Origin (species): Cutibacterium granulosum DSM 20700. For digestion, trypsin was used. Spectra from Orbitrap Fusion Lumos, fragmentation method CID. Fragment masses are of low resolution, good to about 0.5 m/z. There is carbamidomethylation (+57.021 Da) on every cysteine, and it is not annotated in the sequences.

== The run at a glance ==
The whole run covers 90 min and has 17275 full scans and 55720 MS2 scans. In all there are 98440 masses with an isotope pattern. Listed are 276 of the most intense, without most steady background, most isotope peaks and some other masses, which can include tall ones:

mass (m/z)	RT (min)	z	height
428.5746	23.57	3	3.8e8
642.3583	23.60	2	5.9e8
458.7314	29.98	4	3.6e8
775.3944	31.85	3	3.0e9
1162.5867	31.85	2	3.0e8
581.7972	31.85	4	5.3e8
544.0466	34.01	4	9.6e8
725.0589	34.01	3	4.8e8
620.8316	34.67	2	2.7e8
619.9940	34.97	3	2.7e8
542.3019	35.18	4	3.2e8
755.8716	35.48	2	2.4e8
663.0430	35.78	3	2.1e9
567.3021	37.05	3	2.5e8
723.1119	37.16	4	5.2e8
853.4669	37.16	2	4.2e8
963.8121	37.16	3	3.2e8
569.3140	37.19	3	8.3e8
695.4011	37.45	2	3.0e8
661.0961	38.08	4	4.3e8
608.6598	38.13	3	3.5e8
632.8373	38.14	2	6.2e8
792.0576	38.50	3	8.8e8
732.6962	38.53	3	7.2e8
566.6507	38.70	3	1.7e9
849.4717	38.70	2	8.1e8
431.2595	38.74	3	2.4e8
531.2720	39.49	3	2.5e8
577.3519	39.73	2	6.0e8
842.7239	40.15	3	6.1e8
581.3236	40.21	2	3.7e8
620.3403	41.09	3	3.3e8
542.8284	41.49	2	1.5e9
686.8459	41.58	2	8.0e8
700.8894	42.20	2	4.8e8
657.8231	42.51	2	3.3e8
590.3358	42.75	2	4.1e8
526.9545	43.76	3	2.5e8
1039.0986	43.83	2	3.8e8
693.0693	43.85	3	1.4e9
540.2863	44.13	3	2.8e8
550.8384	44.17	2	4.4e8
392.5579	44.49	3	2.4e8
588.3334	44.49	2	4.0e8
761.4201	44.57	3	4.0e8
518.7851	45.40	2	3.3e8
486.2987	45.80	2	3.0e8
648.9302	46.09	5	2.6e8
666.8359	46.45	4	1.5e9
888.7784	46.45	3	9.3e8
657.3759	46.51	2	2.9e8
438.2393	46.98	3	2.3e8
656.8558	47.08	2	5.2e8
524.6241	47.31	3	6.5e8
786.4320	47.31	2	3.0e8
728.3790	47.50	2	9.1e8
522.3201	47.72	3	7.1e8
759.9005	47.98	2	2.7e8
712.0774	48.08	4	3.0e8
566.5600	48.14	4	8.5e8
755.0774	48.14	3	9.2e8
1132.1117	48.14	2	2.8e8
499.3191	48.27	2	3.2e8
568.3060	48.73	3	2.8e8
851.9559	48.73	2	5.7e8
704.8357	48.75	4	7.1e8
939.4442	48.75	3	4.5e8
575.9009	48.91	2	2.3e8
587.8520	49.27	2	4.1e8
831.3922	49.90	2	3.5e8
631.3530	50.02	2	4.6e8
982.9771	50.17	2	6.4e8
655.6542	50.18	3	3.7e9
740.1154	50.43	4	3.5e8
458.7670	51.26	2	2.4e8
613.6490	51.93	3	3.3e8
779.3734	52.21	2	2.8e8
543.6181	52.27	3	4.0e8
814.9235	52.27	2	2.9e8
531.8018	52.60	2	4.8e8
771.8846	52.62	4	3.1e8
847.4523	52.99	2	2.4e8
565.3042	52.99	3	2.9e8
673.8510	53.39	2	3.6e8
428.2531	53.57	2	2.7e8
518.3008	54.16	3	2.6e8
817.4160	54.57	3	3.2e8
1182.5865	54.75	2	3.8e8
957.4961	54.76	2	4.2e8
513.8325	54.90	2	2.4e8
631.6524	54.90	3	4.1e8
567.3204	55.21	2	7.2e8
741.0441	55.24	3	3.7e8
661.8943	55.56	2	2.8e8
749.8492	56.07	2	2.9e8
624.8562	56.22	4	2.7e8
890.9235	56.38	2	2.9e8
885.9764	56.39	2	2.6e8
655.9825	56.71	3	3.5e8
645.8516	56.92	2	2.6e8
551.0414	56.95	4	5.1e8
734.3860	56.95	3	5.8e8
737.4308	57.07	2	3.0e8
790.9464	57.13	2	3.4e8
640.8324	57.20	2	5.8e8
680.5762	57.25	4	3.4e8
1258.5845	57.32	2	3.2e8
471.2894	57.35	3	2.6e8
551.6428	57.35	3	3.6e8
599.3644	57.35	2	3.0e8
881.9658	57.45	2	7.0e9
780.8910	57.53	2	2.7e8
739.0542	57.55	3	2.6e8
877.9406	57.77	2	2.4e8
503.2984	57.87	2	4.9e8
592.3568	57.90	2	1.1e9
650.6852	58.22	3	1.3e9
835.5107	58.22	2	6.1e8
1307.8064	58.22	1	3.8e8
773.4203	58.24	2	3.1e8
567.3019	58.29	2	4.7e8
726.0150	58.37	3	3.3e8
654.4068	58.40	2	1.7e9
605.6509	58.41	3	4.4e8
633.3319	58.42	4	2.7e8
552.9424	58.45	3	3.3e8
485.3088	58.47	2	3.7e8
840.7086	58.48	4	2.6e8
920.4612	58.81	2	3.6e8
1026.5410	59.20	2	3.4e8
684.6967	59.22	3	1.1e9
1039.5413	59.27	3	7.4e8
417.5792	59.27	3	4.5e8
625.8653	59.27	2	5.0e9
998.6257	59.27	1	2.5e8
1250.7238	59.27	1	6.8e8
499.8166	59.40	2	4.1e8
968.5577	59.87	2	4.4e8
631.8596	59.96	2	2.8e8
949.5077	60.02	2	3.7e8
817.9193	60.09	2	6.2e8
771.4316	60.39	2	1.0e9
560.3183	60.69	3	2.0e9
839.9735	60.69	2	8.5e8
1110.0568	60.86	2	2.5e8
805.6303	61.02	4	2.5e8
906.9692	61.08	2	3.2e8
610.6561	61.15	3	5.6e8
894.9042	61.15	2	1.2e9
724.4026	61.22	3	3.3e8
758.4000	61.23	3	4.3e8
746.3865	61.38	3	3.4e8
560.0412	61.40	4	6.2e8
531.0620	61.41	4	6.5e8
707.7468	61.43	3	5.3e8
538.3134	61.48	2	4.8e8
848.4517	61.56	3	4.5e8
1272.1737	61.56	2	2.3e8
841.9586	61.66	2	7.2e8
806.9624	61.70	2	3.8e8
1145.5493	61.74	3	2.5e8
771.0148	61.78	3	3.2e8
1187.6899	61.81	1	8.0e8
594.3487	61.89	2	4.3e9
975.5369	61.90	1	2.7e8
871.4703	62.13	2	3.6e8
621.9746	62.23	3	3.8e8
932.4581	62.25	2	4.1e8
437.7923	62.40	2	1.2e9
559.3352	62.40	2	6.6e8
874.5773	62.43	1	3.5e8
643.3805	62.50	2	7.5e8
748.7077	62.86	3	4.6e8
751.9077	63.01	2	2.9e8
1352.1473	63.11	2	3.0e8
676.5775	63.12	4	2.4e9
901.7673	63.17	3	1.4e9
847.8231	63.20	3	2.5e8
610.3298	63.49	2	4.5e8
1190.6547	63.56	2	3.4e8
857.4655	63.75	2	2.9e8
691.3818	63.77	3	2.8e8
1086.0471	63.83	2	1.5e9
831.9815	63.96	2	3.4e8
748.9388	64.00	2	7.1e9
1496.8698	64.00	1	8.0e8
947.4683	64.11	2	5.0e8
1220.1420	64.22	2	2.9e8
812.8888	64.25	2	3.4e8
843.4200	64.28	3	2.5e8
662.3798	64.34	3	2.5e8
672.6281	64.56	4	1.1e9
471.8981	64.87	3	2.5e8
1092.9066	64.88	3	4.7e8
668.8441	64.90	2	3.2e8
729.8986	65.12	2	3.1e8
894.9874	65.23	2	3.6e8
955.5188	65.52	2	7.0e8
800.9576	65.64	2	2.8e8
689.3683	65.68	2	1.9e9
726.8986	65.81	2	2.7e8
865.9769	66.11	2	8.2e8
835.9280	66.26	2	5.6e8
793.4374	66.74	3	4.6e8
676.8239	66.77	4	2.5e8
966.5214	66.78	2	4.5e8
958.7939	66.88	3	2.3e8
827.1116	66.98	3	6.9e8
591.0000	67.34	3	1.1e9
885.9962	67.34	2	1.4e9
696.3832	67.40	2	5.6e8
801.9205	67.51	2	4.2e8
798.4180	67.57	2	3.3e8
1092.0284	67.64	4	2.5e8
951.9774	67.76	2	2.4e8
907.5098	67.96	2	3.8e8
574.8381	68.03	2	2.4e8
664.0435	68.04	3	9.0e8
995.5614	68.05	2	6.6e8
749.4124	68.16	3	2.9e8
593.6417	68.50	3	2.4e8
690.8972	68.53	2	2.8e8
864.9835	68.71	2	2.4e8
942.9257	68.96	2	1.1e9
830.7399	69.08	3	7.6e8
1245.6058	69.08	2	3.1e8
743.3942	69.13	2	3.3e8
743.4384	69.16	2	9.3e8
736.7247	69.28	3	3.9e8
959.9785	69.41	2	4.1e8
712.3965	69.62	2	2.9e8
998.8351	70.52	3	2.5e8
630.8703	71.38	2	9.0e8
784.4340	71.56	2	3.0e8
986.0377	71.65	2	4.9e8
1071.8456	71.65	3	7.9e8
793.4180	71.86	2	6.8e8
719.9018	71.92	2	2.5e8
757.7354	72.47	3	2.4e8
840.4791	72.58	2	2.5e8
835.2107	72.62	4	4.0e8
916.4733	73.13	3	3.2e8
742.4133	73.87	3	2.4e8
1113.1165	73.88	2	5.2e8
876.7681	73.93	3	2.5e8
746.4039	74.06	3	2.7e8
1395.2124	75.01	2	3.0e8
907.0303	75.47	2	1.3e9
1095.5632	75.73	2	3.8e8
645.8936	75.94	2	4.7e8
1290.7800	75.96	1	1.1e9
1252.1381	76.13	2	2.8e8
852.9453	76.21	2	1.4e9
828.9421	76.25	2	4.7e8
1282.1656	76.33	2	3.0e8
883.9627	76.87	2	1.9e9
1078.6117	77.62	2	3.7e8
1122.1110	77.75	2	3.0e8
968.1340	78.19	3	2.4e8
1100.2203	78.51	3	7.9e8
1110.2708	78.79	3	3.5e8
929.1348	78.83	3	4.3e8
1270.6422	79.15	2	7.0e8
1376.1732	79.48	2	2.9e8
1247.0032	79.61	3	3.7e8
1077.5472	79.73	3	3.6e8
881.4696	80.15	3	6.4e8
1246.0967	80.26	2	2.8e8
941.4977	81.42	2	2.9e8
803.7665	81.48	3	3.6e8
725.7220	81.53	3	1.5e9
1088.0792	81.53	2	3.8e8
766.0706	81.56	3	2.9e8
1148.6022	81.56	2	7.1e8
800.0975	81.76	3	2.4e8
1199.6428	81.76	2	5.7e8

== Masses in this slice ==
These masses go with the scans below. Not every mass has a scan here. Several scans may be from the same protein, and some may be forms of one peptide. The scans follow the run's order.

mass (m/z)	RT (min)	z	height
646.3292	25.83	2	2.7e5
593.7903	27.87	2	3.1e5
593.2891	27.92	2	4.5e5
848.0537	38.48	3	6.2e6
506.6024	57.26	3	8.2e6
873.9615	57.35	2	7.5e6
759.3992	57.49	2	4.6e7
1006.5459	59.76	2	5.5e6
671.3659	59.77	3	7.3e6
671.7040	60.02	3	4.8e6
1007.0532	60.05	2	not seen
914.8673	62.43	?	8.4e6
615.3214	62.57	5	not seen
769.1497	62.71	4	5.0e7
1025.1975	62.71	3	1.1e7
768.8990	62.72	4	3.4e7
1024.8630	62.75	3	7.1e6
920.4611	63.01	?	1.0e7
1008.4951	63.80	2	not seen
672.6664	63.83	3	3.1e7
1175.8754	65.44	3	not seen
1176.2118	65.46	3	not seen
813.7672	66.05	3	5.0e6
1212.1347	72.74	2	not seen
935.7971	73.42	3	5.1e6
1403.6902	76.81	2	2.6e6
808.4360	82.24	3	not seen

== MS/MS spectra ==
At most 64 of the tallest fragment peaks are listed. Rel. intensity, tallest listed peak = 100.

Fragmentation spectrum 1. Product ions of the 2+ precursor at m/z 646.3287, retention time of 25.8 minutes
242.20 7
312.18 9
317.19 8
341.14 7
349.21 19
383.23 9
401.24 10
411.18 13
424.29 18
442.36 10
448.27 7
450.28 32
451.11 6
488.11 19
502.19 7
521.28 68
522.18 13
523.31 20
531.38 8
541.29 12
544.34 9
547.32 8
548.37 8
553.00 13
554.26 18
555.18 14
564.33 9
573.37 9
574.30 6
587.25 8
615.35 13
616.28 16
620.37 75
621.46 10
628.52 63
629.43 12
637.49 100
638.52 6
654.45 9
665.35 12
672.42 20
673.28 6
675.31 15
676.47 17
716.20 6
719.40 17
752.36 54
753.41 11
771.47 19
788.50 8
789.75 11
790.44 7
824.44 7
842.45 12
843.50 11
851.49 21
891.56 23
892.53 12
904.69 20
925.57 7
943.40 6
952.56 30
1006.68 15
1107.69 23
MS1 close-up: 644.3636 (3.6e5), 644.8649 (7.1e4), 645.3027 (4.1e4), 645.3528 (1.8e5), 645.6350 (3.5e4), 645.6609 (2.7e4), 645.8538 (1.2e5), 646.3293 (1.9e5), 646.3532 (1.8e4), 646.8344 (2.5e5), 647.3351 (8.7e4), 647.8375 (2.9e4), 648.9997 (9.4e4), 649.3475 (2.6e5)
Assignment: LATDGDVVATSSR
Probability: 0.99
Labelled peaks:
| m/z | ion |
|---|---|
| 637.49 | prec-H2O(2+) |
| 620.37 | y6 |
| 521.28 | y5 |
| 450.28 | y4 |
| 1107.69 | y11 |
| 891.56 | y9 |
| 672.42 | b7 |
| 349.21 | y3 |
| 771.47 | b8 |
| 719.40 | y7 |
| 1006.68 | y10 |
| 522.18 | y5 isotope |
| 842.45 | b9 |
| 892.53 | y9 isotope |
| 401.24 | b4 |
| 621.46 | y6 isotope |
| 383.23 | b4-H2O |
| 654.45 | b7-H2O |
| 573.37 | b6 |
| 824.44 | b9-H2O |
| 925.57 | b10-H2O |
| 673.28 | b7 isotope |
| 943.40 | b10 |
| 451.11 | y4 isotope |

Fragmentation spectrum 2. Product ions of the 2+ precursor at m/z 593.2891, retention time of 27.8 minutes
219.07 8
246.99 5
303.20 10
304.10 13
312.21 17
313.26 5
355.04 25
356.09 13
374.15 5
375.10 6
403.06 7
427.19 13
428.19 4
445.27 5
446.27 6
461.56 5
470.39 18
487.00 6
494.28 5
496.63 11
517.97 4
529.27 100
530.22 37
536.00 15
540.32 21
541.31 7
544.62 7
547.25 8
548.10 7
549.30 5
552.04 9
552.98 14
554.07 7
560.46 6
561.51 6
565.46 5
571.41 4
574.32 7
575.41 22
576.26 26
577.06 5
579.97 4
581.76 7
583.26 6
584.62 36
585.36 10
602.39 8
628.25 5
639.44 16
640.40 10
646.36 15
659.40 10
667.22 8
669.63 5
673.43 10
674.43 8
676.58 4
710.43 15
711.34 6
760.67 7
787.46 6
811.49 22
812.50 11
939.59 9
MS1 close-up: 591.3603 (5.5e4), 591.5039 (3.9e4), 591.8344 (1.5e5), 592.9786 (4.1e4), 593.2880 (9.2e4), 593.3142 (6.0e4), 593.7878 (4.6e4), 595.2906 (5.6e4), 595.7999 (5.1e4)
Assignment: DMGATAVIDHR
Probability: 0.99
Labelled peaks:
| m/z | ion |
|---|---|
| 529.27 | b6-H2O |
| 530.22 | b6-H2O isotope |
| 584.62 | prec-H2O(2+) |
| 811.49 | y7 |
| 540.32 | y4 |
| 470.39 | y9(2+) |
| 312.21 | y2 |
| 639.44 | y5 |
| 710.43 | y6 |
| 646.36 | b7 |
| 536.00 | y10(2+) |
| 304.10 | b3 |
| 427.19 | y3 |
| 812.50 | y7 isotope |
| 939.59 | y9 |
| 547.25 | b6 |
| 219.07 | a2 |
| 541.31 | y4 isotope |
| 375.10 | b4 |
| 711.34 | y6 isotope |
| 246.99 | b2 |
| 628.25 | b7-H2O |
| 428.19 | y3 isotope |

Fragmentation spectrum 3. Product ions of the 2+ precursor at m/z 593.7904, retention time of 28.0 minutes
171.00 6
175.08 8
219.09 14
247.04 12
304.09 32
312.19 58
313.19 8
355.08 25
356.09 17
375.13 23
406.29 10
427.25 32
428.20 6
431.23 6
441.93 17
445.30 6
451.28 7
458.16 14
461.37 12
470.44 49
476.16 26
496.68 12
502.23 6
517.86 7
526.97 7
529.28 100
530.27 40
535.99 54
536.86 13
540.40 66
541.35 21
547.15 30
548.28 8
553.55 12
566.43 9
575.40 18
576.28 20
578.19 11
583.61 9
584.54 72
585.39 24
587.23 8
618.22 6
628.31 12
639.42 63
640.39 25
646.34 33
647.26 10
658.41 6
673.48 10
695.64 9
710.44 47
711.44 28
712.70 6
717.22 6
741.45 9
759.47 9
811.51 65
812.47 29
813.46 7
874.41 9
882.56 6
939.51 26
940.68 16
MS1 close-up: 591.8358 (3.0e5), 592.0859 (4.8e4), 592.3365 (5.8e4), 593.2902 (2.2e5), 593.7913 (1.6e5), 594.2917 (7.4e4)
Assignment: DMGATAVIDHR as its M+1 isotope
Probability: 0.99
Labelled peaks:
| m/z | ion |
|---|---|
| 529.28 | b6-H2O |
| 584.54 | prec-H2O(2+) |
| 540.40 | y4 |
| 811.51 | y7 |
| 639.42 | y5 |
| 312.19 | y2 |
| 535.99 | y10(2+) |
| 470.44 | y9(2+) |
| 710.44 | y6 |
| 530.27 | b6-H2O isotope |
| 646.34 | b7 |
| 304.09 | b3 |
| 427.25 | y3 |
| 547.15 | b6 |
| 812.47 | y7 isotope |
| 711.44 | y6 isotope |
| 939.51 | y9 |
| 476.16 | b5 |
| 640.39 | y5 isotope |
| 375.13 | b4 |
| 541.35 | y4 isotope |
| 441.93 | y8(2+) |
| 940.68 | y9 isotope |
| 219.09 | a2 |
| 458.16 | b5-H2O |
| 628.31 | b7-H2O |
| 247.04 | b2 |
| 647.26 | b7 isotope |
| 406.29 | y7(2+) |
| 759.47 | b8 |
| 741.45 | b8-H2O |
| 874.41 | b9 |
| 548.28 | b6 isotope |
| 175.08 | y1 |
| 526.97 | y10-H2O(2+) |
| 428.20 | y3 isotope |
| 618.22 | a7 |
| 882.56 | y8 |

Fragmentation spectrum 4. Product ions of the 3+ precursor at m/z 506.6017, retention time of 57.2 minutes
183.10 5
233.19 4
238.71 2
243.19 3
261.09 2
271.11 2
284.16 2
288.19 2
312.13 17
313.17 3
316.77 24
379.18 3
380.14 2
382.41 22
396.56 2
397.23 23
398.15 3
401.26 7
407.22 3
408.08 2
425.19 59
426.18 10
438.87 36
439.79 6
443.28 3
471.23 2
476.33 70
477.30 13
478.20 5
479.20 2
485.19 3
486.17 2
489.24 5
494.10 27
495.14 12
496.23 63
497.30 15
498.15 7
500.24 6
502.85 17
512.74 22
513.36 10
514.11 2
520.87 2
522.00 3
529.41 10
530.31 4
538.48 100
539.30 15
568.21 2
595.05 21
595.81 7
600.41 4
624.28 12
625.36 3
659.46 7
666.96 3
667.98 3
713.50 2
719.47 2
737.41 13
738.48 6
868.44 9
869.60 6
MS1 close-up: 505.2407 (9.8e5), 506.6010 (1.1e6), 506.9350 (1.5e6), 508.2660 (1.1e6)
Assignment: EAELAQLMRPFGR
Probability: 0.99
Labelled peaks:
| m/z | ion |
|---|---|
| 538.48 | y9(2+) |
| 476.33 | y4 |
| 496.23 | b5-H2O |
| 425.19 | b4-H2O |
| 438.87 | y7(2+) |
| 316.77 | y5(2+) |
| 397.23 | y10(3+) |
| 382.41 | y6(2+) |
| 512.74 | b9-H2O(2+) |
| 595.05 | y10(2+) |
| 502.85 | y8(2+) |
| 312.13 | b3-H2O |
| 497.30 | b5-H2O isotope |
| 737.41 | b7-H2O |
| 477.30 | y4 isotope |
| 624.28 | b6-H2O |
| 426.18 | b4-H2O isotope |
| 868.44 | b8-H2O |
| 659.46 | y11(2+) |
| 738.48 | b7-H2O isotope |
| 869.60 | b8-H2O isotope |
| 183.10 | b2-H2O |
| 443.28 | b4 |
| 379.18 | y3 |
| 522.00 | b9(2+) |
| 625.36 | b6-H2O isotope |
| 238.71 | y4(2+) |

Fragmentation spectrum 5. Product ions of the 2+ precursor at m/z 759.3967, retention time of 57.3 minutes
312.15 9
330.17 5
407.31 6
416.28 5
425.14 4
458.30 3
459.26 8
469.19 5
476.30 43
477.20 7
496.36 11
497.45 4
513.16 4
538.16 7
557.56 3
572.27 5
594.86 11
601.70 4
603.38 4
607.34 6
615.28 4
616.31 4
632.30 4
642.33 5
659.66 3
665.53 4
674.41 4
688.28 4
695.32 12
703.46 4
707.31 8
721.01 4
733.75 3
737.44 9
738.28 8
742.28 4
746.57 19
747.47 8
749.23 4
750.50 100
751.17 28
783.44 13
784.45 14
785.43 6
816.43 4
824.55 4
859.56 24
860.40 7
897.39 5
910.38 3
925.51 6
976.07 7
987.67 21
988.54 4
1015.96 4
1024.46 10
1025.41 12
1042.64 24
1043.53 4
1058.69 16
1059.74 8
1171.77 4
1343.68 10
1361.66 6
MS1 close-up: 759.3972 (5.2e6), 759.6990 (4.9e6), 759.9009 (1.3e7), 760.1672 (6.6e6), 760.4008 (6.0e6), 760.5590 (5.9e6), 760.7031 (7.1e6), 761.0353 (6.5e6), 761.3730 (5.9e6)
Assignment: EAELAQLMRPFGR
Probability: 0.99
Labelled peaks:
| m/z | ion |
|---|---|
| 750.50 | prec-H2O(2+) |
| 476.30 | y4 |
| 859.56 | y7-NH3 |
| 1042.64 | b9 |
| 987.67 | y8-NH3 |
| 1058.69 | y9-NH3 |
| 695.32 | y12(2+) |
| 1025.41 | b9-NH3 |
| 594.86 | y10(2+) |
| 496.36 | b5-H2O |
| 1343.68 | b12 |
| 1024.46 | b9-H2O |
| 312.15 | b3-H2O |
| 737.44 | b7-H2O |
| 1059.74 | y9-NH3 isotope |
| 459.26 | y4-NH3 |
| 860.40 | y7-NH3 isotope |
| 477.20 | y4 isotope |
| 330.17 | b3 |
| 642.33 | b6 |
| 1171.77 | y10-NH3 |
| 615.28 | y5-NH3 |
| 497.45 | b5-H2O isotope |
| 425.14 | b4-H2O |
| 1043.53 | b9 isotope |
| 988.54 | y8-NH3 isotope |
| 632.30 | y5 |
| 458.30 | y4-H2O |

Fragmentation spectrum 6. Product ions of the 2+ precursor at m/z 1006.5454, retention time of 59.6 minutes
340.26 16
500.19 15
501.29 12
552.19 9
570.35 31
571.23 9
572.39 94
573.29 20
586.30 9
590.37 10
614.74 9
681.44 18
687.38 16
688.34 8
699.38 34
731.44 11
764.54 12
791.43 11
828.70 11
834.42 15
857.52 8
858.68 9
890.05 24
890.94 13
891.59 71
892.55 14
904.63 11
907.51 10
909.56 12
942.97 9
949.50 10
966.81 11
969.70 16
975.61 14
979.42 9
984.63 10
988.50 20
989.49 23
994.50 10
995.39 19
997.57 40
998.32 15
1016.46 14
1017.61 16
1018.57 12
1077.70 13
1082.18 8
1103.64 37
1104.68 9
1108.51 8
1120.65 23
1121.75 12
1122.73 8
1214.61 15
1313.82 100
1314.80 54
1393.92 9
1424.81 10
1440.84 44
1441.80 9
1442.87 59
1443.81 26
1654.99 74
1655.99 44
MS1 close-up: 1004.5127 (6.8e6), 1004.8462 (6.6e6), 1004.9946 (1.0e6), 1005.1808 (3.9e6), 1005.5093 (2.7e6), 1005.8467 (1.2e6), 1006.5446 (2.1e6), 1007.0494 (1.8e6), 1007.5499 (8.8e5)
Assignment: KAGTPDEPLVLGFDAAGVVR
Probability: 0.99
Labelled peaks:
| m/z | ion |
|---|---|
| 1313.82 | y13 |
| 572.39 | y6 |
| 1654.99 | y16 |
| 891.59 | y9 |
| 1442.87 | y14 |
| 1314.80 | y13 isotope |
| 1655.99 | y16 isotope |
| 1440.84 | b14 |
| 997.57 | prec-H2O(2+) |
| 1103.64 | y11 |
| 699.38 | b7 |
| 570.35 | b6 |
| 1443.81 | y14 isotope |
| 573.29 | y6 isotope |
| 681.44 | b7-H2O |
| 687.38 | y7 |
| 340.26 | b4-H2O |
| 834.42 | y8 |
| 909.56 | b9 |
| 1424.81 | y14-H2O |
| 1441.80 | b14 isotope |
| 571.23 | b6 isotope |
| 688.34 | y7 isotope |

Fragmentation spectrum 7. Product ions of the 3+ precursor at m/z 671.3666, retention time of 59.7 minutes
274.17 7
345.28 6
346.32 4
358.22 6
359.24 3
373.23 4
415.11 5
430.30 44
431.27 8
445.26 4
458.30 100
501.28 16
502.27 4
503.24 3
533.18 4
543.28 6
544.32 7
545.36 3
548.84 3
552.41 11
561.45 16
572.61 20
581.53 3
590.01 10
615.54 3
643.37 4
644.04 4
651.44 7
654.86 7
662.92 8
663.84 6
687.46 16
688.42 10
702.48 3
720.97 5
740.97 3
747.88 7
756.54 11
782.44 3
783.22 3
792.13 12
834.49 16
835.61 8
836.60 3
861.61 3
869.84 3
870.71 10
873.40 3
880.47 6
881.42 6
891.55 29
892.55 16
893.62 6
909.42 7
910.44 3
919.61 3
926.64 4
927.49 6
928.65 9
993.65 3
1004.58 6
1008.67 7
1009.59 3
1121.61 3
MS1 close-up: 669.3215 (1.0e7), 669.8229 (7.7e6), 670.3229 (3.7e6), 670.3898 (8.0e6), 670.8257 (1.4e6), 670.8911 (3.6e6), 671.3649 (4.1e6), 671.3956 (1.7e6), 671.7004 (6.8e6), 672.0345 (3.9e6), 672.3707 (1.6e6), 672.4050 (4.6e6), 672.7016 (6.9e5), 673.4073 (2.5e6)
Same neutral mass as scan 6, in a different charge state and at about the same time. Shared peaks include that scan's b9, y6, y7, y8 and y9.
Assignment: KAGTPDEPLVLGFDAAGVVR
Probability: 0.99
Labelled peaks:
| m/z | ion |
|---|---|
| 430.30 | y4 |
| 891.55 | y9 |
| 572.61 | y6 |
| 561.45 | b11(2+) |
| 834.49 | y8 |
| 501.28 | y5 |
| 687.46 | y7 |
| 792.13 | b16(2+) |
| 756.54 | b15(2+) |
| 590.01 | b12(2+) |
| 835.61 | y8 isotope |
| 431.27 | y4 isotope |
| 1008.67 | b10 |
| 909.42 | b9 |
| 274.17 | y2 |
| 1004.58 | y10 |
| 358.22 | b4 |
| 720.97 | b14(2+) |
| 373.23 | y3 |
| 502.27 | y5 isotope |
| 910.44 | b9 isotope |
| 1009.59 | b10 isotope |
| 1121.61 | b11 |
| 919.61 | b19(2+) |

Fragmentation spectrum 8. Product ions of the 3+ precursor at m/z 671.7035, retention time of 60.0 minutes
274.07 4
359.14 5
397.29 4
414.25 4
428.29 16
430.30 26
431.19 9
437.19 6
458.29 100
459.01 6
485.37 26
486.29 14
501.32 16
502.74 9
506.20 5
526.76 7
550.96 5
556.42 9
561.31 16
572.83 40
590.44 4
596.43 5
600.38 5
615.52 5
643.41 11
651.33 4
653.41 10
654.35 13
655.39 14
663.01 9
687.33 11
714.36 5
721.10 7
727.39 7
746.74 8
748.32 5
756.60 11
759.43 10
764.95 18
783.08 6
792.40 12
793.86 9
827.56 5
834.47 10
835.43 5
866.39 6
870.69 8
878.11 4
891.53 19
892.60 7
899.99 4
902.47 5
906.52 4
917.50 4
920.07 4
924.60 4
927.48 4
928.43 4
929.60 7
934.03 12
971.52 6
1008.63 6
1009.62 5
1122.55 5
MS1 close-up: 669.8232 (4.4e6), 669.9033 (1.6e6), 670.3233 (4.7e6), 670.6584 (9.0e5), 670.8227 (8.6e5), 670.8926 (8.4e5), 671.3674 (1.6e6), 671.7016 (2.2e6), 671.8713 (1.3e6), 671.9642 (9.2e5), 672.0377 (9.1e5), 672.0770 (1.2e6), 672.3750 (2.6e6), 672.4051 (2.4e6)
Assignment: KAGTPDEPLVLGFDAAGVVR as its M+1 isotope
Probability: 0.99
Labelled peaks:
| m/z | ion |
|---|---|
| 430.30 | y4 |
| 891.53 | y9 |
| 501.32 | y5 |
| 561.31 | b11(2+) |
| 654.35 | b13-H2O(2+) |
| 792.40 | b16(2+) |
| 687.33 | y7 |
| 756.60 | b15(2+) |
| 834.47 | y8 |
| 431.19 | y4 isotope |
| 502.74 | y10(2+) |
| 721.10 | b14(2+) |
| 892.60 | y9 isotope |
| 1008.63 | b10 |
| 835.43 | y8 isotope |

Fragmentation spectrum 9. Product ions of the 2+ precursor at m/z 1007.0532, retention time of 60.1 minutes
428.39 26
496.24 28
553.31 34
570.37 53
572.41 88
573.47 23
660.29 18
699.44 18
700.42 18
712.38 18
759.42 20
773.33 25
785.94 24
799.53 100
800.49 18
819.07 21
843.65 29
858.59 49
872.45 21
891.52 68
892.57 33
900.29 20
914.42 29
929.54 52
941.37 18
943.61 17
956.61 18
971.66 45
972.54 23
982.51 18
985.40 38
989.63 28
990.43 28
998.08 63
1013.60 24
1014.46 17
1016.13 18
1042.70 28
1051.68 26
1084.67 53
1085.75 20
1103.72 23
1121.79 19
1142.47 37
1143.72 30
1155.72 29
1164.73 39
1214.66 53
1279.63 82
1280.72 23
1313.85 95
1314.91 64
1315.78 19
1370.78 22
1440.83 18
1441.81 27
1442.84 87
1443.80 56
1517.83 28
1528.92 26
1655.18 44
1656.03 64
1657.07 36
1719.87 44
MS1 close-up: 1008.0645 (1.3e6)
Assignment: KAGTPDEPLVLGFDAAGVVR as its M+1 isotope
Probability: 0.80
Labelled peaks:
| m/z | ion |
|---|---|
| 1313.85 | y13 |
| 572.41 | y6 |
| 1442.84 | y14 |
| 891.52 | y9 |
| 1314.91 | y13 isotope |
| 1443.80 | y14 isotope |
| 570.37 | b6 |
| 553.31 | b6-NH3 |
| 892.57 | y9 isotope |
| 1103.72 | y11 |
| 573.47 | y6 isotope |
| 819.07 | y16-H2O(2+) |
| 1121.79 | b11 |
| 699.44 | b7 |
| 1440.83 | b14 |

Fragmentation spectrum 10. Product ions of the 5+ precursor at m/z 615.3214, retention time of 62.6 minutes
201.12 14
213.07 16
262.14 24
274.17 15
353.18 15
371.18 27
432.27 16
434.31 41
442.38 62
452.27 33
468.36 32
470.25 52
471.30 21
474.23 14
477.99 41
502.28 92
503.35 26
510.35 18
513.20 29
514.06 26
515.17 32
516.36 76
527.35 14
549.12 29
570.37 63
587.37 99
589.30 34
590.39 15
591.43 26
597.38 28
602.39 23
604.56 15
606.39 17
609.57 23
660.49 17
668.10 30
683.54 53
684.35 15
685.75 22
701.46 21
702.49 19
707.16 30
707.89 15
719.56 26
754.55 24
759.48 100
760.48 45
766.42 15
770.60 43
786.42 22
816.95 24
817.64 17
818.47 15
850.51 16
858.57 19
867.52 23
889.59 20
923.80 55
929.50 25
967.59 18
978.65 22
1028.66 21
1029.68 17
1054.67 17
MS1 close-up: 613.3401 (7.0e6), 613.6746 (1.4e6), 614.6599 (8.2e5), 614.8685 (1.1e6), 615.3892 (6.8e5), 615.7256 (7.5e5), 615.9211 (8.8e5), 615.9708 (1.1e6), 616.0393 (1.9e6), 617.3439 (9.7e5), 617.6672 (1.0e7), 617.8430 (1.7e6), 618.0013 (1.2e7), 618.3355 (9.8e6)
Assignment: RPASLSAAEAAAMPLTSITAWEGLHDHLR
Probability: 0.90
Labelled peaks:
| m/z | ion |
|---|---|
| 442.38 | b9(2+) |
| 923.80 | y16(2+) |
| 683.54 | y18(3+) or b7 |
| 477.99 | b10(2+) |
| 668.10 | y11(2+) |
| 707.16 | y19(3+) |
| 513.20 | b11(2+) |
| 549.12 | b12(2+) |
| 719.56 | b15(2+) |
| 754.55 | b8 |

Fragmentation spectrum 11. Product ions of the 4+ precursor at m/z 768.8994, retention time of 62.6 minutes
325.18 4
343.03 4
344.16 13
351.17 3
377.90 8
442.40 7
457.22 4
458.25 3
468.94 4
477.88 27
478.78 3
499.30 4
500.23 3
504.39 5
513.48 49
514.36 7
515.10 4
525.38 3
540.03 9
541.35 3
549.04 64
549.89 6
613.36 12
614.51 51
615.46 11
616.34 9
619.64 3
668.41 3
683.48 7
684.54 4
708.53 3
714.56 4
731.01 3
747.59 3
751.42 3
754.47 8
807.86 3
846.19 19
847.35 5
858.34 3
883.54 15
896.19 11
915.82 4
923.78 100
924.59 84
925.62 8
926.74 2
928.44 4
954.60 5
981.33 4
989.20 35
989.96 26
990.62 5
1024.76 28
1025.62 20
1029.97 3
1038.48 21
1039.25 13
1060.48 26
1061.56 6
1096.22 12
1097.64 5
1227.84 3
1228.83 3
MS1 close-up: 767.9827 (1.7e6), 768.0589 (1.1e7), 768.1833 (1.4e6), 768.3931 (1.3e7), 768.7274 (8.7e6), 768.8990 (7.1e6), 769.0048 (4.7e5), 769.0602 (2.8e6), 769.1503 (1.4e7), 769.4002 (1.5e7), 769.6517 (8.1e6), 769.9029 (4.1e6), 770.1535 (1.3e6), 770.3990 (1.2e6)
Same neutral mass as scan 10, in a different charge state and at about the same time. Shared peaks include that scan's b8, b9(2+), b10(2+), b11(2+), b12(2+) and y16(2+).
Assignment: RPASLSAAEAAAMPLTSITAWEGLHDHLR
Probability: 0.90
Labelled peaks:
| m/z | ion |
|---|---|
| 923.78 | y16(2+) |
| 549.04 | b12(2+) |
| 614.51 | b13(2+) |
| 513.48 | b11(2+) |
| 989.20 | y17(2+) |
| 1024.76 | y18(2+) |
| 477.88 | b10(2+) |
| 1060.48 | y19(2+) |
| 883.54 | b9 |
| 540.03 | b12-H2O(2+) or y14-H2O(3+) |
| 754.47 | b8 |
| 377.90 | b8(2+) |
| 442.40 | b9(2+) |
| 683.48 | b7 |
| 954.60 | b10 |
| 325.18 | b3 |
| 525.38 | b5 |

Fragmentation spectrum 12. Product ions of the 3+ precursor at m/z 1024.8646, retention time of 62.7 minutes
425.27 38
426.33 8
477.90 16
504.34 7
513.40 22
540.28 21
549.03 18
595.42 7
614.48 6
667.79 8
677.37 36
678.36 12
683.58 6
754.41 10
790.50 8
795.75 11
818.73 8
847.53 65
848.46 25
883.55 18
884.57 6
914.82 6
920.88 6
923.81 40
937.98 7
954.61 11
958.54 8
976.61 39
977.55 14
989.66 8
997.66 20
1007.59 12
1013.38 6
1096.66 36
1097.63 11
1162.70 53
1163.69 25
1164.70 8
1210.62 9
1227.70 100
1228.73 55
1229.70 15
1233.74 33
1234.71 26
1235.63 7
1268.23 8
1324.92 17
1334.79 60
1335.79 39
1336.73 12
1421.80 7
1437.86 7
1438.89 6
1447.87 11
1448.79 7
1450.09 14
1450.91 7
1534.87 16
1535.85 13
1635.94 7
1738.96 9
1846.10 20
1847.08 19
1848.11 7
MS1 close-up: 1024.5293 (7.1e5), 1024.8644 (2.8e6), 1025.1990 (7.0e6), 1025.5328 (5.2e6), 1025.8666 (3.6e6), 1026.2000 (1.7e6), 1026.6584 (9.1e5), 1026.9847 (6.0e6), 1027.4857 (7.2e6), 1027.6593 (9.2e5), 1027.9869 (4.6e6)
Same neutral mass as scan 10, at another charge and at about the same time. Shared peaks include scan 10's b8, b10(2+), b11(2+), b12(2+), y11(2+) and y16(2+).
Assignment: RPASLSAAEAAAMPLTSITAWEGLHDHLR
Probability: 0.99
Labelled peaks:
| m/z | ion |
|---|---|
| 1227.70 | b13 |
| 847.53 | y7 |
| 1334.79 | y11 |
| 1228.73 | b13 isotope |
| 1162.70 | y9 |
| 923.81 | y16(2+) |
| 1335.79 | y11 isotope |
| 976.61 | y8 |
| 425.27 | y3 |
| 677.37 | y5 |
| 1096.66 | b12 |
| 1233.74 | y10 |
| 1234.71 | y10 isotope |
| 1163.69 | y9 isotope |
| 848.46 | y7 isotope |
| 513.40 | b11(2+) |
| 540.28 | y4 |
| 1846.10 | y16 |
| 997.66 | a11 |
| 1847.08 | y16 isotope |
| 883.55 | b9 |
| 549.03 | b12(2+) |
| 1324.92 | b26(2+) |
| 1534.87 | y13 |
| 477.90 | b10(2+) |
| 977.55 | y8 isotope |
| 1450.09 | b28(2+) or y28-H2O(2+) |
| 1535.85 | y13 isotope |
| 1007.59 | b11-H2O |
| 678.36 | y5 isotope |
| 1097.63 | b12 isotope |
| 1447.87 | y12 |
| 954.61 | b10 |
| 754.41 | b8 |
| 1210.62 | b13-NH3 |
| 1738.96 | b18 |
| 790.50 | y6 |
| 818.73 | y14(2+) |
| 958.54 | y8-H2O |
| 426.33 | y3 isotope |
| 667.79 | y11(2+) |
| 595.42 | b6-NH3 |
| 1448.79 | y12 isotope |
| 1635.94 | y14 |
| 1437.86 | b15 |
| 1438.89 | b15 isotope |
| 920.88 | b19(2+) |
| 884.57 | b9 isotope |
| 614.48 | b13(2+) |

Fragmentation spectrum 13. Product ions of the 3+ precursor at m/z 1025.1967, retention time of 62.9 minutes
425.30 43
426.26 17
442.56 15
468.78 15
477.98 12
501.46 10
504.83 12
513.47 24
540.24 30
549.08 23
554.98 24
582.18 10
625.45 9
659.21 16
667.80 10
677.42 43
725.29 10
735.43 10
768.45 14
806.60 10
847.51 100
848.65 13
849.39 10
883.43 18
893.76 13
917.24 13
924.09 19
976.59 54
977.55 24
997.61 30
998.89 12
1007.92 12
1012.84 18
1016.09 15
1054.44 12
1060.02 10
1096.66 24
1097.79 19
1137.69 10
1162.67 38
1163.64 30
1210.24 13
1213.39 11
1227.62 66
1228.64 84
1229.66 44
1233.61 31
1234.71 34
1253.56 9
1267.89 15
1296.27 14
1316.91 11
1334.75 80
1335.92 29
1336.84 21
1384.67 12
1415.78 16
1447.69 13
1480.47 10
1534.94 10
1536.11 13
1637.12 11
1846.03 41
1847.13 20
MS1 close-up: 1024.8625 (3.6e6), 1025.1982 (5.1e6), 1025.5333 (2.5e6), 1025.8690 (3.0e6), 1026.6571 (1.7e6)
Assignment: RPASLSAAEAAAMPLTSITAWEGLHDHLR as its M+1 isotope
Probability: 0.99
Labelled peaks:
| m/z | ion |
|---|---|
| 847.51 | y7 |
| 1334.75 | y11 |
| 1227.62 | b13 |
| 976.59 | y8 |
| 677.42 | y5 |
| 425.30 | y3 |
| 1846.03 | y16 |
| 1162.67 | y9 |
| 1233.61 | y10 |
| 1163.64 | y9 isotope |
| 997.61 | a11 |
| 1335.92 | y11 isotope |
| 977.55 | y8 isotope |
| 1096.66 | b12 |
| 513.47 | b11(2+) |
| 549.08 | b12(2+) |
| 1847.13 | y16 isotope |
| 1097.79 | b12 isotope |
| 883.43 | b9 |
| 426.26 | y3 isotope |
| 442.56 | b9(2+) |
| 848.65 | y7 isotope |
| 1447.69 | y12 |
| 917.24 | y26(3+) |
| 477.98 | b10(2+) |
| 1534.94 | y13 |
| 1060.02 | y19(2+) |
| 667.80 | y11(2+) |

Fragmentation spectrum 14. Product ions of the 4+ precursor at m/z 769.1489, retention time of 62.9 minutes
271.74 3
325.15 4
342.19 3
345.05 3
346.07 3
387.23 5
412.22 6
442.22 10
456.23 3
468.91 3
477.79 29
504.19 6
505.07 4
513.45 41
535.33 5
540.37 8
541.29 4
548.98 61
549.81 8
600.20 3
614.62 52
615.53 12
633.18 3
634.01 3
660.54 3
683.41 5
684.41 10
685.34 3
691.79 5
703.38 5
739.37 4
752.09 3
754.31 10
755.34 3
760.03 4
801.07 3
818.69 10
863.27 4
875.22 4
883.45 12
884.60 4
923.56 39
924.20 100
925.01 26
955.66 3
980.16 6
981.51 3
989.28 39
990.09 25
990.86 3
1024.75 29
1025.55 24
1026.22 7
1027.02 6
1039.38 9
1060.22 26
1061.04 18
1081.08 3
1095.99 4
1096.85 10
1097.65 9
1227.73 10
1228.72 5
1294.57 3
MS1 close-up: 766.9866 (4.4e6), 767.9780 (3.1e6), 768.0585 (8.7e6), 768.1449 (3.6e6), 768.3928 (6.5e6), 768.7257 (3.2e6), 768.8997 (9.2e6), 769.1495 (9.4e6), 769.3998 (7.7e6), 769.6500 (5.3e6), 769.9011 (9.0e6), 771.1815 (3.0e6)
Assignment: RPASLSAAEAAAMPLTSITAWEGLHDHLR as its M+1 isotope
Probability: 0.90
Labelled peaks:
| m/z | ion |
|---|---|
| 548.98 | b12(2+) |
| 614.62 | b13(2+) |
| 513.45 | b11(2+) |
| 923.56 | y16(2+) |
| 989.28 | y17(2+) |
| 477.79 | b10(2+) |
| 1024.75 | y18(2+) |
| 1060.22 | y19(2+) |
| 883.45 | b9 |
| 754.31 | b8 |
| 1096.85 | b12 |
| 442.22 | b9(2+) |
| 818.69 | y14(2+) |
| 1227.73 | b13 |
| 540.37 | y4 |
| 412.22 | b4 |
| 683.41 | b7 |
| 1228.72 | b13 isotope |
| 884.60 | b9 isotope |
| 325.15 | b3 |
| 875.22 | y15(2+) |
| 755.34 | b8 isotope |
| 342.19 | b7(2+) |

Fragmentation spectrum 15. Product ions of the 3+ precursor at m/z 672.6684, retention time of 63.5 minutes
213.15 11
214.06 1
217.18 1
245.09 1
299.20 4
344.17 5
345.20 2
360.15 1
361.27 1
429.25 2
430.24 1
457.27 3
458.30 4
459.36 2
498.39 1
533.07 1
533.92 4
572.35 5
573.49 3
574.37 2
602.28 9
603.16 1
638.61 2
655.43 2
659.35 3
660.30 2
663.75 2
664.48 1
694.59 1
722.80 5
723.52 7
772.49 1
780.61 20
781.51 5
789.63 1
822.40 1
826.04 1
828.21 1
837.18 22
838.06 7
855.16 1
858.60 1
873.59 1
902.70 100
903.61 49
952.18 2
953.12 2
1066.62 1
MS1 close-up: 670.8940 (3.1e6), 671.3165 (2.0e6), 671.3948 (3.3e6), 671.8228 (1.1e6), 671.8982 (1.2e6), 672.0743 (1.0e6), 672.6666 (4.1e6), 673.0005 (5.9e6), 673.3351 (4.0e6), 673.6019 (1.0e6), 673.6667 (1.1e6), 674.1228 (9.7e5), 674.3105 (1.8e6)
Assignment: LVMIDGTDSFDMTAFKPK
Probability: 0.90
Labelled peaks:
| m/z | ion |
|---|---|
| 902.70 | y16(2+) |
| 837.18 | y15(2+) |
| 780.61 | y14(2+) |
| 213.15 | b2 |
| 602.28 | y16(3+) |
| 344.17 | b3 |
| 722.80 | y13(2+) |
| 533.92 | y9-H2O(2+) |
| 457.27 | b4 |
| 429.25 | a4 |
| 952.18 | y17(2+) |

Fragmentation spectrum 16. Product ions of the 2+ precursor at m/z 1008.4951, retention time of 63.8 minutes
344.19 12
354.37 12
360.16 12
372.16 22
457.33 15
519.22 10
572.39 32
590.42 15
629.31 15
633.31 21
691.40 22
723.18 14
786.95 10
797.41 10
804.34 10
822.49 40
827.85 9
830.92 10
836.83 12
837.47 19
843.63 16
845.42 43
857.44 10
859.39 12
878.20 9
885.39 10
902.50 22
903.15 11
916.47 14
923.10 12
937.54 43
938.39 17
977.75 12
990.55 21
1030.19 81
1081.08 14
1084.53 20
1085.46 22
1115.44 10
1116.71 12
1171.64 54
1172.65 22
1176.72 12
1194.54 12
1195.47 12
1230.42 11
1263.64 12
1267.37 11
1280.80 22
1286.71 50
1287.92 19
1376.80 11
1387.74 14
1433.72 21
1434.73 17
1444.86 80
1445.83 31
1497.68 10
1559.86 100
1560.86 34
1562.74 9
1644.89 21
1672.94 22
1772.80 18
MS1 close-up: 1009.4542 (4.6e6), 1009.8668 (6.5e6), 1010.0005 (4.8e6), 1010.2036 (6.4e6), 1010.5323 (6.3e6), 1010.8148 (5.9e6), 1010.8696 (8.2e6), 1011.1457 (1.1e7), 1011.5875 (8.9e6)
Same neutral mass as scan 15, in a different charge state and at about the same time. Recurring here: that scan's b3, b4, y13(2+) and y16(2+).
Assignment: LVMIDGTDSFDMTAFKPK
Probability: 0.99
Labelled peaks:
| m/z | ion |
|---|---|
| 1559.86 | y14 |
| 1444.86 | y13 |
| 1171.64 | y10 |
| 1286.71 | y11 |
| 845.42 | b8 |
| 937.54 | y8 |
| 822.49 | y7 |
| 1560.86 | y14 isotope |
| 572.39 | b5 |
| 1445.83 | y13 isotope |
| 1672.94 | y15 |
| 691.40 | y6 |
| 902.50 | y16(2+) |
| 1172.65 | y10 isotope |
| 372.16 | y3 |
| 1644.89 | b15 |
| 1084.53 | y9 |
| 1772.80 | b16 |
| 938.39 | y8 isotope |
| 629.31 | b6 |
| 457.33 | b4 |
| 590.42 | y5 |
| 1387.74 | y12 |
| 723.18 | y13(2+) |
| 1176.72 | b11-H2O |
| 354.37 | y3-H2O |
| 344.19 | b3 |
| 1194.54 | b11 |
| 1497.68 | b14 |
| 519.22 | y4 |

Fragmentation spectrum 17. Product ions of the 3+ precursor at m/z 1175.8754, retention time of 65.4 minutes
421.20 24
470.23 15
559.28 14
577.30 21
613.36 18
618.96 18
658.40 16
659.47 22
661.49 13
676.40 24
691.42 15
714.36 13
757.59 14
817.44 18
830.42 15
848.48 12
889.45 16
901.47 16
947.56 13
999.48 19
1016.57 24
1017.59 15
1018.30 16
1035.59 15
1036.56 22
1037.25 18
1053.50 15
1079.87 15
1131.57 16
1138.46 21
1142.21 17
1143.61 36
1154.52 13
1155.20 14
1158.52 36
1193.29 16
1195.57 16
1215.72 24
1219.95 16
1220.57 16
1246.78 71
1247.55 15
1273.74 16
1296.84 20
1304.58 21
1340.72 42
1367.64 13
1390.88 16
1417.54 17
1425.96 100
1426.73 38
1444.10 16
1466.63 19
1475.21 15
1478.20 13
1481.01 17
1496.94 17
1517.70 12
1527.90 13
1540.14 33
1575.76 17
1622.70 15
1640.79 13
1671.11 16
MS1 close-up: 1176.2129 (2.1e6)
Assignment: VSDFQVGDSVWFSGQSNRPGCYAQYTLVDSR
Probability: 0.90
Labelled peaks:
| m/z | ion |
|---|---|
| 1425.96 | y25(2+) |
| 1246.78 | y21(2+) |
| 676.40 | b6 |
| 1016.57 | b10-H2O |
| 1215.72 | y10 |
| 1036.56 | y18(2+) |
| 577.30 | b5 |
| 1220.57 | b11 |
| 658.40 | b6-H2O |
| 1035.59 | y9-NH3 |
| 1475.21 | y26(2+) |
| 830.42 | b8-H2O |
| 1017.59 | b10-H2O isotope |
| 559.28 | b5-H2O |
| 1367.64 | b12 |
| 848.48 | b8 |

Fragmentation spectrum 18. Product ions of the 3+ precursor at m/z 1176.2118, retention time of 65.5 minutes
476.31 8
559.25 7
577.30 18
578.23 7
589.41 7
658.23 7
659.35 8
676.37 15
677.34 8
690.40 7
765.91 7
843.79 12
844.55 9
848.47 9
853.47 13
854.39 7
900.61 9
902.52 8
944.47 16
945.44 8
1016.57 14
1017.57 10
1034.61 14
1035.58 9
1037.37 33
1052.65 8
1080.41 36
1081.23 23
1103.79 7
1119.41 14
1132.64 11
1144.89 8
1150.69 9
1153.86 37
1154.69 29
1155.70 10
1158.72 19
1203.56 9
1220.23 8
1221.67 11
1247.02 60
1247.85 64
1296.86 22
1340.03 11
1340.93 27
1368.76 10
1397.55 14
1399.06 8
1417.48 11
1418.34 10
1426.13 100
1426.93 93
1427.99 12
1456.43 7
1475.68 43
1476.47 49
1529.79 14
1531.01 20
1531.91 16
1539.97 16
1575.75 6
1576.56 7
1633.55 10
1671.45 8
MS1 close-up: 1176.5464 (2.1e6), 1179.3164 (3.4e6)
Against scan 17, this peptide measures about 1.01 Da heavier. Shared peaks include that scan's b5, b6, b8, y21(2+), y25(2+) and y26(2+).
Assignment: VSDFQVGDSVWFSGQSN(+0.98)RPGCYAQYTLVDSR
Probability: 0.50
Other possibilities: VSDFQVGDSVWFSGQSNRPGCYAQ(+0.98)YTLVDSR (0.35)
These differ only in where the modification sits.
Labelled peaks under the best match:
| m/z | ion |
|---|---|
| 1426.13 | y25(2+) |
| 1247.02 | y21(2+) |
| 1475.68 | y26(2+) |
| 1153.86 | y20(2+) |
| 1080.41 | y19(2+) |
| 1037.37 | y18(2+) |
| 1296.86 | y22(2+) |
| 577.30 | b5 |
| 1539.97 | y27(2+) |
| 944.47 | y16(2+) |
| 676.37 | b6 |
| 1397.55 | y24(2+) |
| 1529.79 | y13 |
| 1034.61 | b10 or y9-H2O |
| 1016.57 | b10-H2O |
| 853.47 | y7 |
| 843.79 | y14(2+) |
| 1340.03 | y23(2+) |
| 1633.55 | b29(2+) |
| 1017.57 | b10-H2O isotope |
| 1203.56 | b11-NH3 |
| 848.47 | b8 |
| 659.35 | b6-NH3 |
| 1052.65 | y9 |
| 677.34 | b6 isotope |
| 476.31 | y4 |
| 854.39 | y7 isotope |
| 559.25 | b5-H2O |
| 578.23 | b5 isotope |
| 589.41 | y5 |
| 690.40 | y6 |
| 658.23 | b6-H2O |
| 1575.75 | b28(2+) |

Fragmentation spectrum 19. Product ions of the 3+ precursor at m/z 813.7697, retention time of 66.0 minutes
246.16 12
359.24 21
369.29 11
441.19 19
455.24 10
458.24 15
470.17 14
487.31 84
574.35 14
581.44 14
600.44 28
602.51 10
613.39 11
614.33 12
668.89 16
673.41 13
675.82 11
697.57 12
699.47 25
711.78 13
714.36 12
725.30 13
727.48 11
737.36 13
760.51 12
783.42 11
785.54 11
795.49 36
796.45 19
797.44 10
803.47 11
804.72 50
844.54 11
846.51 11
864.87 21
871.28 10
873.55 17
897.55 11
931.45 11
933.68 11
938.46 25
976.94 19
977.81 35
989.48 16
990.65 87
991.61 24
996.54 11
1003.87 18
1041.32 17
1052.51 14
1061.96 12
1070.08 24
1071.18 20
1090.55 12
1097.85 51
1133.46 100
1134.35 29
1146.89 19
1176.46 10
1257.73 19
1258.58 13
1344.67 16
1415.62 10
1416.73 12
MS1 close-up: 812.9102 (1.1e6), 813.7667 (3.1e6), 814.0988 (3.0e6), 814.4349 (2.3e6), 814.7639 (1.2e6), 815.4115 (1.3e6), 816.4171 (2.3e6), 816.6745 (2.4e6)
Assignment: IGAHDSLLMIGGAGGVGSM(+15.99)VIQLAR
Probability: 0.99
Labelled peaks:
| m/z | ion |
|---|---|
| 1133.46 | b24(2+) |
| 990.65 | y9 |
| 487.31 | y4 |
| 1097.85 | b23(2+) |
| 600.44 | y5 |
| 938.46 | b9 |
| 699.47 | y6 |
| 991.61 | y9 isotope |
| 359.24 | y3 |
| 976.94 | b21(2+) |
| 1041.32 | b22(2+) |
| 873.55 | y18(2+) |
| 725.30 | b16(2+) |
| 1090.55 | b11-H2O or y22-H2O(2+) |
| 246.16 | y2 |
| 846.51 | y7 |
| 675.82 | b15(2+) |
| 602.51 | y12(2+) |
| 871.28 | b19(2+) |

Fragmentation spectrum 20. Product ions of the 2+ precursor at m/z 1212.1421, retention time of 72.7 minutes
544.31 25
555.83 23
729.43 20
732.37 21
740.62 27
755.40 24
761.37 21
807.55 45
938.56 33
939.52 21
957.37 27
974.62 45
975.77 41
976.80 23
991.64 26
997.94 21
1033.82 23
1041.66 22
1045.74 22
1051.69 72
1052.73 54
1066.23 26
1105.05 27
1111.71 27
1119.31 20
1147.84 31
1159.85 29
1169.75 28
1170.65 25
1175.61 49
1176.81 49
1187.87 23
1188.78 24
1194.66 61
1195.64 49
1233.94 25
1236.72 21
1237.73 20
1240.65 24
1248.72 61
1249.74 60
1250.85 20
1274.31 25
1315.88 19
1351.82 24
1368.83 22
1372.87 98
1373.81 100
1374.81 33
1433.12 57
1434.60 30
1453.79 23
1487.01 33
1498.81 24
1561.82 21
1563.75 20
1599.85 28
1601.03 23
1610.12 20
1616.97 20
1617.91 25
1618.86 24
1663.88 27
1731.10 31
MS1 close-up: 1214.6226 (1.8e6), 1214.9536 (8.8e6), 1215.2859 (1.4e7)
Assignment: IGAHDSLLMIGGAGGVGSMVIQLAR
Probability: 0.90
Labelled peaks:
| m/z | ion |
|---|---|
| 1373.81 | y15 isotope |
| 1372.87 | y15 |
| 1051.69 | b10 |
| 1052.73 | b10 isotope |
| 807.55 | b8 |
| 974.62 | y9 |
| 938.56 | b9 |
| 1169.75 | y12-H2O |
| 1170.65 | y12-H2O isotope |
| 1187.87 | y12 |
| 1236.72 | b13 |
| 939.52 | b9 isotope |
| 1237.73 | b13 isotope |
| 1616.97 | y17 |
| 1315.88 | y14 |

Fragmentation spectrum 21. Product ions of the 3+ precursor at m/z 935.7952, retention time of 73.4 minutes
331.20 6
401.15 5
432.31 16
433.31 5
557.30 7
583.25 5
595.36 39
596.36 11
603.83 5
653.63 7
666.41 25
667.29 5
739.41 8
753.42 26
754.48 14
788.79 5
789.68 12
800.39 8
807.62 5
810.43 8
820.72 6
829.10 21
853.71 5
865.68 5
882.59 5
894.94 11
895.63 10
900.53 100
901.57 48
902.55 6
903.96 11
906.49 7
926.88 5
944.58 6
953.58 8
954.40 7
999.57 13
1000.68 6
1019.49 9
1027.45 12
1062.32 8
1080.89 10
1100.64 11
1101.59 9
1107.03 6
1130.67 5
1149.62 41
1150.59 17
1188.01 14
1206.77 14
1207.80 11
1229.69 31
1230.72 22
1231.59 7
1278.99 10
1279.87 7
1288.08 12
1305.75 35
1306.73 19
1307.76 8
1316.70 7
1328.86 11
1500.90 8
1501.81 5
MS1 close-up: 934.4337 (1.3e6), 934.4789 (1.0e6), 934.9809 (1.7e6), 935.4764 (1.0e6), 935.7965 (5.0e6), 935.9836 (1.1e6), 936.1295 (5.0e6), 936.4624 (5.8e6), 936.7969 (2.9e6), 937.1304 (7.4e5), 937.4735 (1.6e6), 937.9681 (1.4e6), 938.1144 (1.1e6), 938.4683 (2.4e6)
Assignment: NDLAQELHEVGVN(+0.98)GVETVFSAYTVGR
Probability: 0.65
Other possibilities: N(+0.98)DLAQELHEVGVNGVETVFSAYTVGR (0.25)
These differ only in where the modification sits.
Labelled peaks under the best match:
| m/z | ion |
|---|---|
| 900.53 | y8 |
| 901.57 | y8 isotope |
| 1149.62 | b10 |
| 595.36 | y5 |
| 1305.75 | b12 |
| 1229.69 | y11 |
| 753.42 | y7 |
| 666.41 | y6 |
| 1230.72 | y11 isotope |
| 829.10 | y16(2+) |
| 1306.73 | b12 isotope |
| 1150.59 | b10 isotope |
| 432.31 | y4 |
| 1206.77 | b11 |
| 754.48 | y7 isotope |
| 999.57 | y9 |
| 1027.45 | b19(2+) |
| 596.36 | y5 isotope |
| 903.96 | b17(2+) |
| 1100.64 | y10 |
| 894.94 | b17-H2O(2+) |
| 1207.80 | b11 isotope |
| 1328.86 | y12 |
| 1101.59 | y10 isotope |
| 1500.90 | y14 |
| 739.41 | b14(2+) |
| 800.39 | y15(2+) |
| 953.58 | b18(2+) |
| 653.63 | b12(2+) |
| 1000.68 | y9 isotope |
| 944.58 | b18-H2O(2+) |
| 331.20 | y3 |
| 667.29 | y6 isotope |
| 1501.81 | y14 isotope |
| 603.83 | b11(2+) |
| 882.59 | y8-H2O |
| 788.79 | b15(2+) |
| 433.31 | y4 isotope |

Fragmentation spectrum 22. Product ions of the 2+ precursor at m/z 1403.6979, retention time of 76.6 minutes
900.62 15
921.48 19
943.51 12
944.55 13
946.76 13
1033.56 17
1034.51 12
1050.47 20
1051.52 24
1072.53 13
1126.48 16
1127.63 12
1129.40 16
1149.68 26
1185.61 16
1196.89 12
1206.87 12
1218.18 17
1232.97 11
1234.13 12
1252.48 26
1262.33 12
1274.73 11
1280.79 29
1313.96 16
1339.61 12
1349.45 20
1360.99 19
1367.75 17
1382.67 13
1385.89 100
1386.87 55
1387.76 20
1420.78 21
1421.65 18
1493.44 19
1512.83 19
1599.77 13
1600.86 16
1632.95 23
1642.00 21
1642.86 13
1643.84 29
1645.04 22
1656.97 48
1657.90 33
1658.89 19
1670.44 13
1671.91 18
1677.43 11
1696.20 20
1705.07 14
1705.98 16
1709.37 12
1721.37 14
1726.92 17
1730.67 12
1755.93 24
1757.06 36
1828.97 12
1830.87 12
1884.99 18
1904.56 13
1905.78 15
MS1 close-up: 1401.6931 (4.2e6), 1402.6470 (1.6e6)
Assignment: NDLAQELHEVGVN(+0.98)GVETVFSAYTVGR as its M+1 isotope
Probability: 0.30
Labelled peaks:
| m/z | ion |
|---|---|
| 1385.89 | y13 |
| 1386.87 | y13 isotope |
| 1656.97 | y16 |
| 1657.90 | y16 isotope |
| 1149.68 | b10 |
| 1755.93 | y17 |
| 1420.78 | b13 |
| 1050.47 | b9 |
| 921.48 | b8 |
| 1884.99 | y18 |
| 1421.65 | b13 isotope |
| 1033.56 | b9-NH3 |
| 1367.75 | y13-H2O |
| 1705.98 | b16 |
| 900.62 | y8 |
| 1599.77 | y15 |
| 1034.51 | b9-NH3 isotope |
| 1196.89 | y22(2+) |

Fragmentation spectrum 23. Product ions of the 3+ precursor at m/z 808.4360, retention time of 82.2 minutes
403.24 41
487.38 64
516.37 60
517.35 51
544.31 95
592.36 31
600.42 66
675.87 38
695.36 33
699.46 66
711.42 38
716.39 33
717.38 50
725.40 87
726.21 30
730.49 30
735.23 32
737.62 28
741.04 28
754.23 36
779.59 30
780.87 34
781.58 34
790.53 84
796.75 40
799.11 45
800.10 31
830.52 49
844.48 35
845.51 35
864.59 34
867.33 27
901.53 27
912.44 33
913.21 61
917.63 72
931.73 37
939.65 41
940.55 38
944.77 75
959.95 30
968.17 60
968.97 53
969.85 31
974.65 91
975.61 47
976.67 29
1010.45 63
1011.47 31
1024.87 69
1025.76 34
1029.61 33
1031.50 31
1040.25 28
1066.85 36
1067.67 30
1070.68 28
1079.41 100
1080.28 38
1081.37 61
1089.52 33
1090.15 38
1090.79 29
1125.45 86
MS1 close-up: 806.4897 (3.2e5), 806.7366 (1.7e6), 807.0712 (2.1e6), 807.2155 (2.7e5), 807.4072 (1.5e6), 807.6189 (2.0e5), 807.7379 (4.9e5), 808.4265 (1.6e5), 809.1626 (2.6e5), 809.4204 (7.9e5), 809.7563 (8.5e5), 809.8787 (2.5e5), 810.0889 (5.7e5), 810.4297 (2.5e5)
Compared with scan 19, this peptide measures about 16.00 Da lighter. Shared peaks include that scan's b15(2+), b16(2+), y4, y5 and y6. Moved by the same mass: that scan's y7 to 830.52, y9 to 974.65.
Assignment: IGAHDSLLMIGGAGGVGSMVIQLAR
Probability: 0.90
Labelled peaks:
| m/z | ion |
|---|---|
| 974.65 | y9 |
| 725.40 | b16(2+) |
| 917.63 | y8 |
| 600.42 | y5 |
| 699.46 | y6 |
| 487.38 | y4 |
| 830.52 | y7 |
| 975.61 | y9 isotope |
| 675.87 | b15(2+) |
| 754.23 | b17(2+) |
| 912.44 | b20(2+) |
| 959.95 | b21-H2O(2+) |

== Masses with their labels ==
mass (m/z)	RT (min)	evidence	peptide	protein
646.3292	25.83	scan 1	LATDGDVVATSSR	Zinc-type alcohol dehydrogenase-like protein (A0A9X5LTD4)
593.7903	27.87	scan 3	DMGATAVIDHR as its M+1 isotope	Zinc-type alcohol dehydrogenase-like protein (A0A9X5LTD4)
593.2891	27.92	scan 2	DMGATAVIDHR	Zinc-type alcohol dehydrogenase-like protein (A0A9X5LTD4)
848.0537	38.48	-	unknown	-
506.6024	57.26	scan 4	EAELAQLMRPFGR	Zinc-type alcohol dehydrogenase-like protein (A0A9X5LTD4)
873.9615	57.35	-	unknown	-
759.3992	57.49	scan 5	EAELAQLMRPFGR	Zinc-type alcohol dehydrogenase-like protein (A0A9X5LTD4)
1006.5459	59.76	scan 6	KAGTPDEPLVLGFDAAGVVR	Zinc-type alcohol dehydrogenase-like protein (A0A9X5LTD4)
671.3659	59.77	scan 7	KAGTPDEPLVLGFDAAGVVR	Zinc-type alcohol dehydrogenase-like protein (A0A9X5LTD4)
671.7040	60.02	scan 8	KAGTPDEPLVLGFDAAGVVR as its M+1 isotope	Zinc-type alcohol dehydrogenase-like protein (A0A9X5LTD4)
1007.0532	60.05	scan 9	KAGTPDEPLVLGFDAAGVVR as its M+1 isotope (uncertain)	Zinc-type alcohol dehydrogenase-like protein (A0A9X5LTD4), if the peptide is right
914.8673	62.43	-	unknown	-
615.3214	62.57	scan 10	RPASLSAAEAAAMPLTSITAWEGLHDHLR	Zinc-type alcohol dehydrogenase-like protein (A0A9X5LTD4)
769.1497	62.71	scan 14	RPASLSAAEAAAMPLTSITAWEGLHDHLR as its M+1 isotope	Zinc-type alcohol dehydrogenase-like protein (A0A9X5LTD4)
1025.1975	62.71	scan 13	RPASLSAAEAAAMPLTSITAWEGLHDHLR as its M+1 isotope	Zinc-type alcohol dehydrogenase-like protein (A0A9X5LTD4)
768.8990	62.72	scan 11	RPASLSAAEAAAMPLTSITAWEGLHDHLR	Zinc-type alcohol dehydrogenase-like protein (A0A9X5LTD4)
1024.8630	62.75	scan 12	RPASLSAAEAAAMPLTSITAWEGLHDHLR	Zinc-type alcohol dehydrogenase-like protein (A0A9X5LTD4)
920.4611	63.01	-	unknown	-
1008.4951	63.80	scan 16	LVMIDGTDSFDMTAFKPK	Zinc-type alcohol dehydrogenase-like protein (A0A9X5LTD4)
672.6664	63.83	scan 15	LVMIDGTDSFDMTAFKPK	Zinc-type alcohol dehydrogenase-like protein (A0A9X5LTD4)
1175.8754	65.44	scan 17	VSDFQVGDSVWFSGQSNRPGCYAQYTLVDSR	Zinc-type alcohol dehydrogenase-like protein (A0A9X5LTD4)
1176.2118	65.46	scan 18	VSDFQVGDSVWFSGQSN(+0.98)RPGCYAQYTLVDSR (site uncertain)	Zinc-type alcohol dehydrogenase-like protein (A0A9X5LTD4)
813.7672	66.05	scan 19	IGAHDSLLMIGGAGGVGSM(+15.99)VIQLAR	Zinc-type alcohol dehydrogenase-like protein (A0A9X5LTD4)
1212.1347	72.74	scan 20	IGAHDSLLMIGGAGGVGSMVIQLAR	Zinc-type alcohol dehydrogenase-like protein (A0A9X5LTD4)
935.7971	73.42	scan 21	NDLAQELHEVGVN(+0.98)GVETVFSAYTVGR (site uncertain)	Zinc-type alcohol dehydrogenase-like protein (A0A9X5LTD4)
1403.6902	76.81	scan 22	NDLAQELHEVGVN(+0.98)GVETVFSAYTVGR as its M+1 isotope (only a guess)	Zinc-type alcohol dehydrogenase-like protein (A0A9X5LTD4), if the peptide is right
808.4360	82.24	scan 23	IGAHDSLLMIGGAGGVGSMVIQLAR	Zinc-type alcohol dehydrogenase-like protein (A0A9X5LTD4)

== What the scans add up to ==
- Scans 1, 2, 3, 4, 5, 6, 7, 8, 10, 11, 12, 13, 14, 15, 16, 17, 18, 19, 20, 21 and 23: 9 peptides of Zinc-type alcohol dehydrogenase-like protein (L860_08735, A0A9X5LTD4). These scans cover residues 55-74, 80-110, 115-181 and 190-257 of its 332 residues. Scans 9 and 22 may belong here too.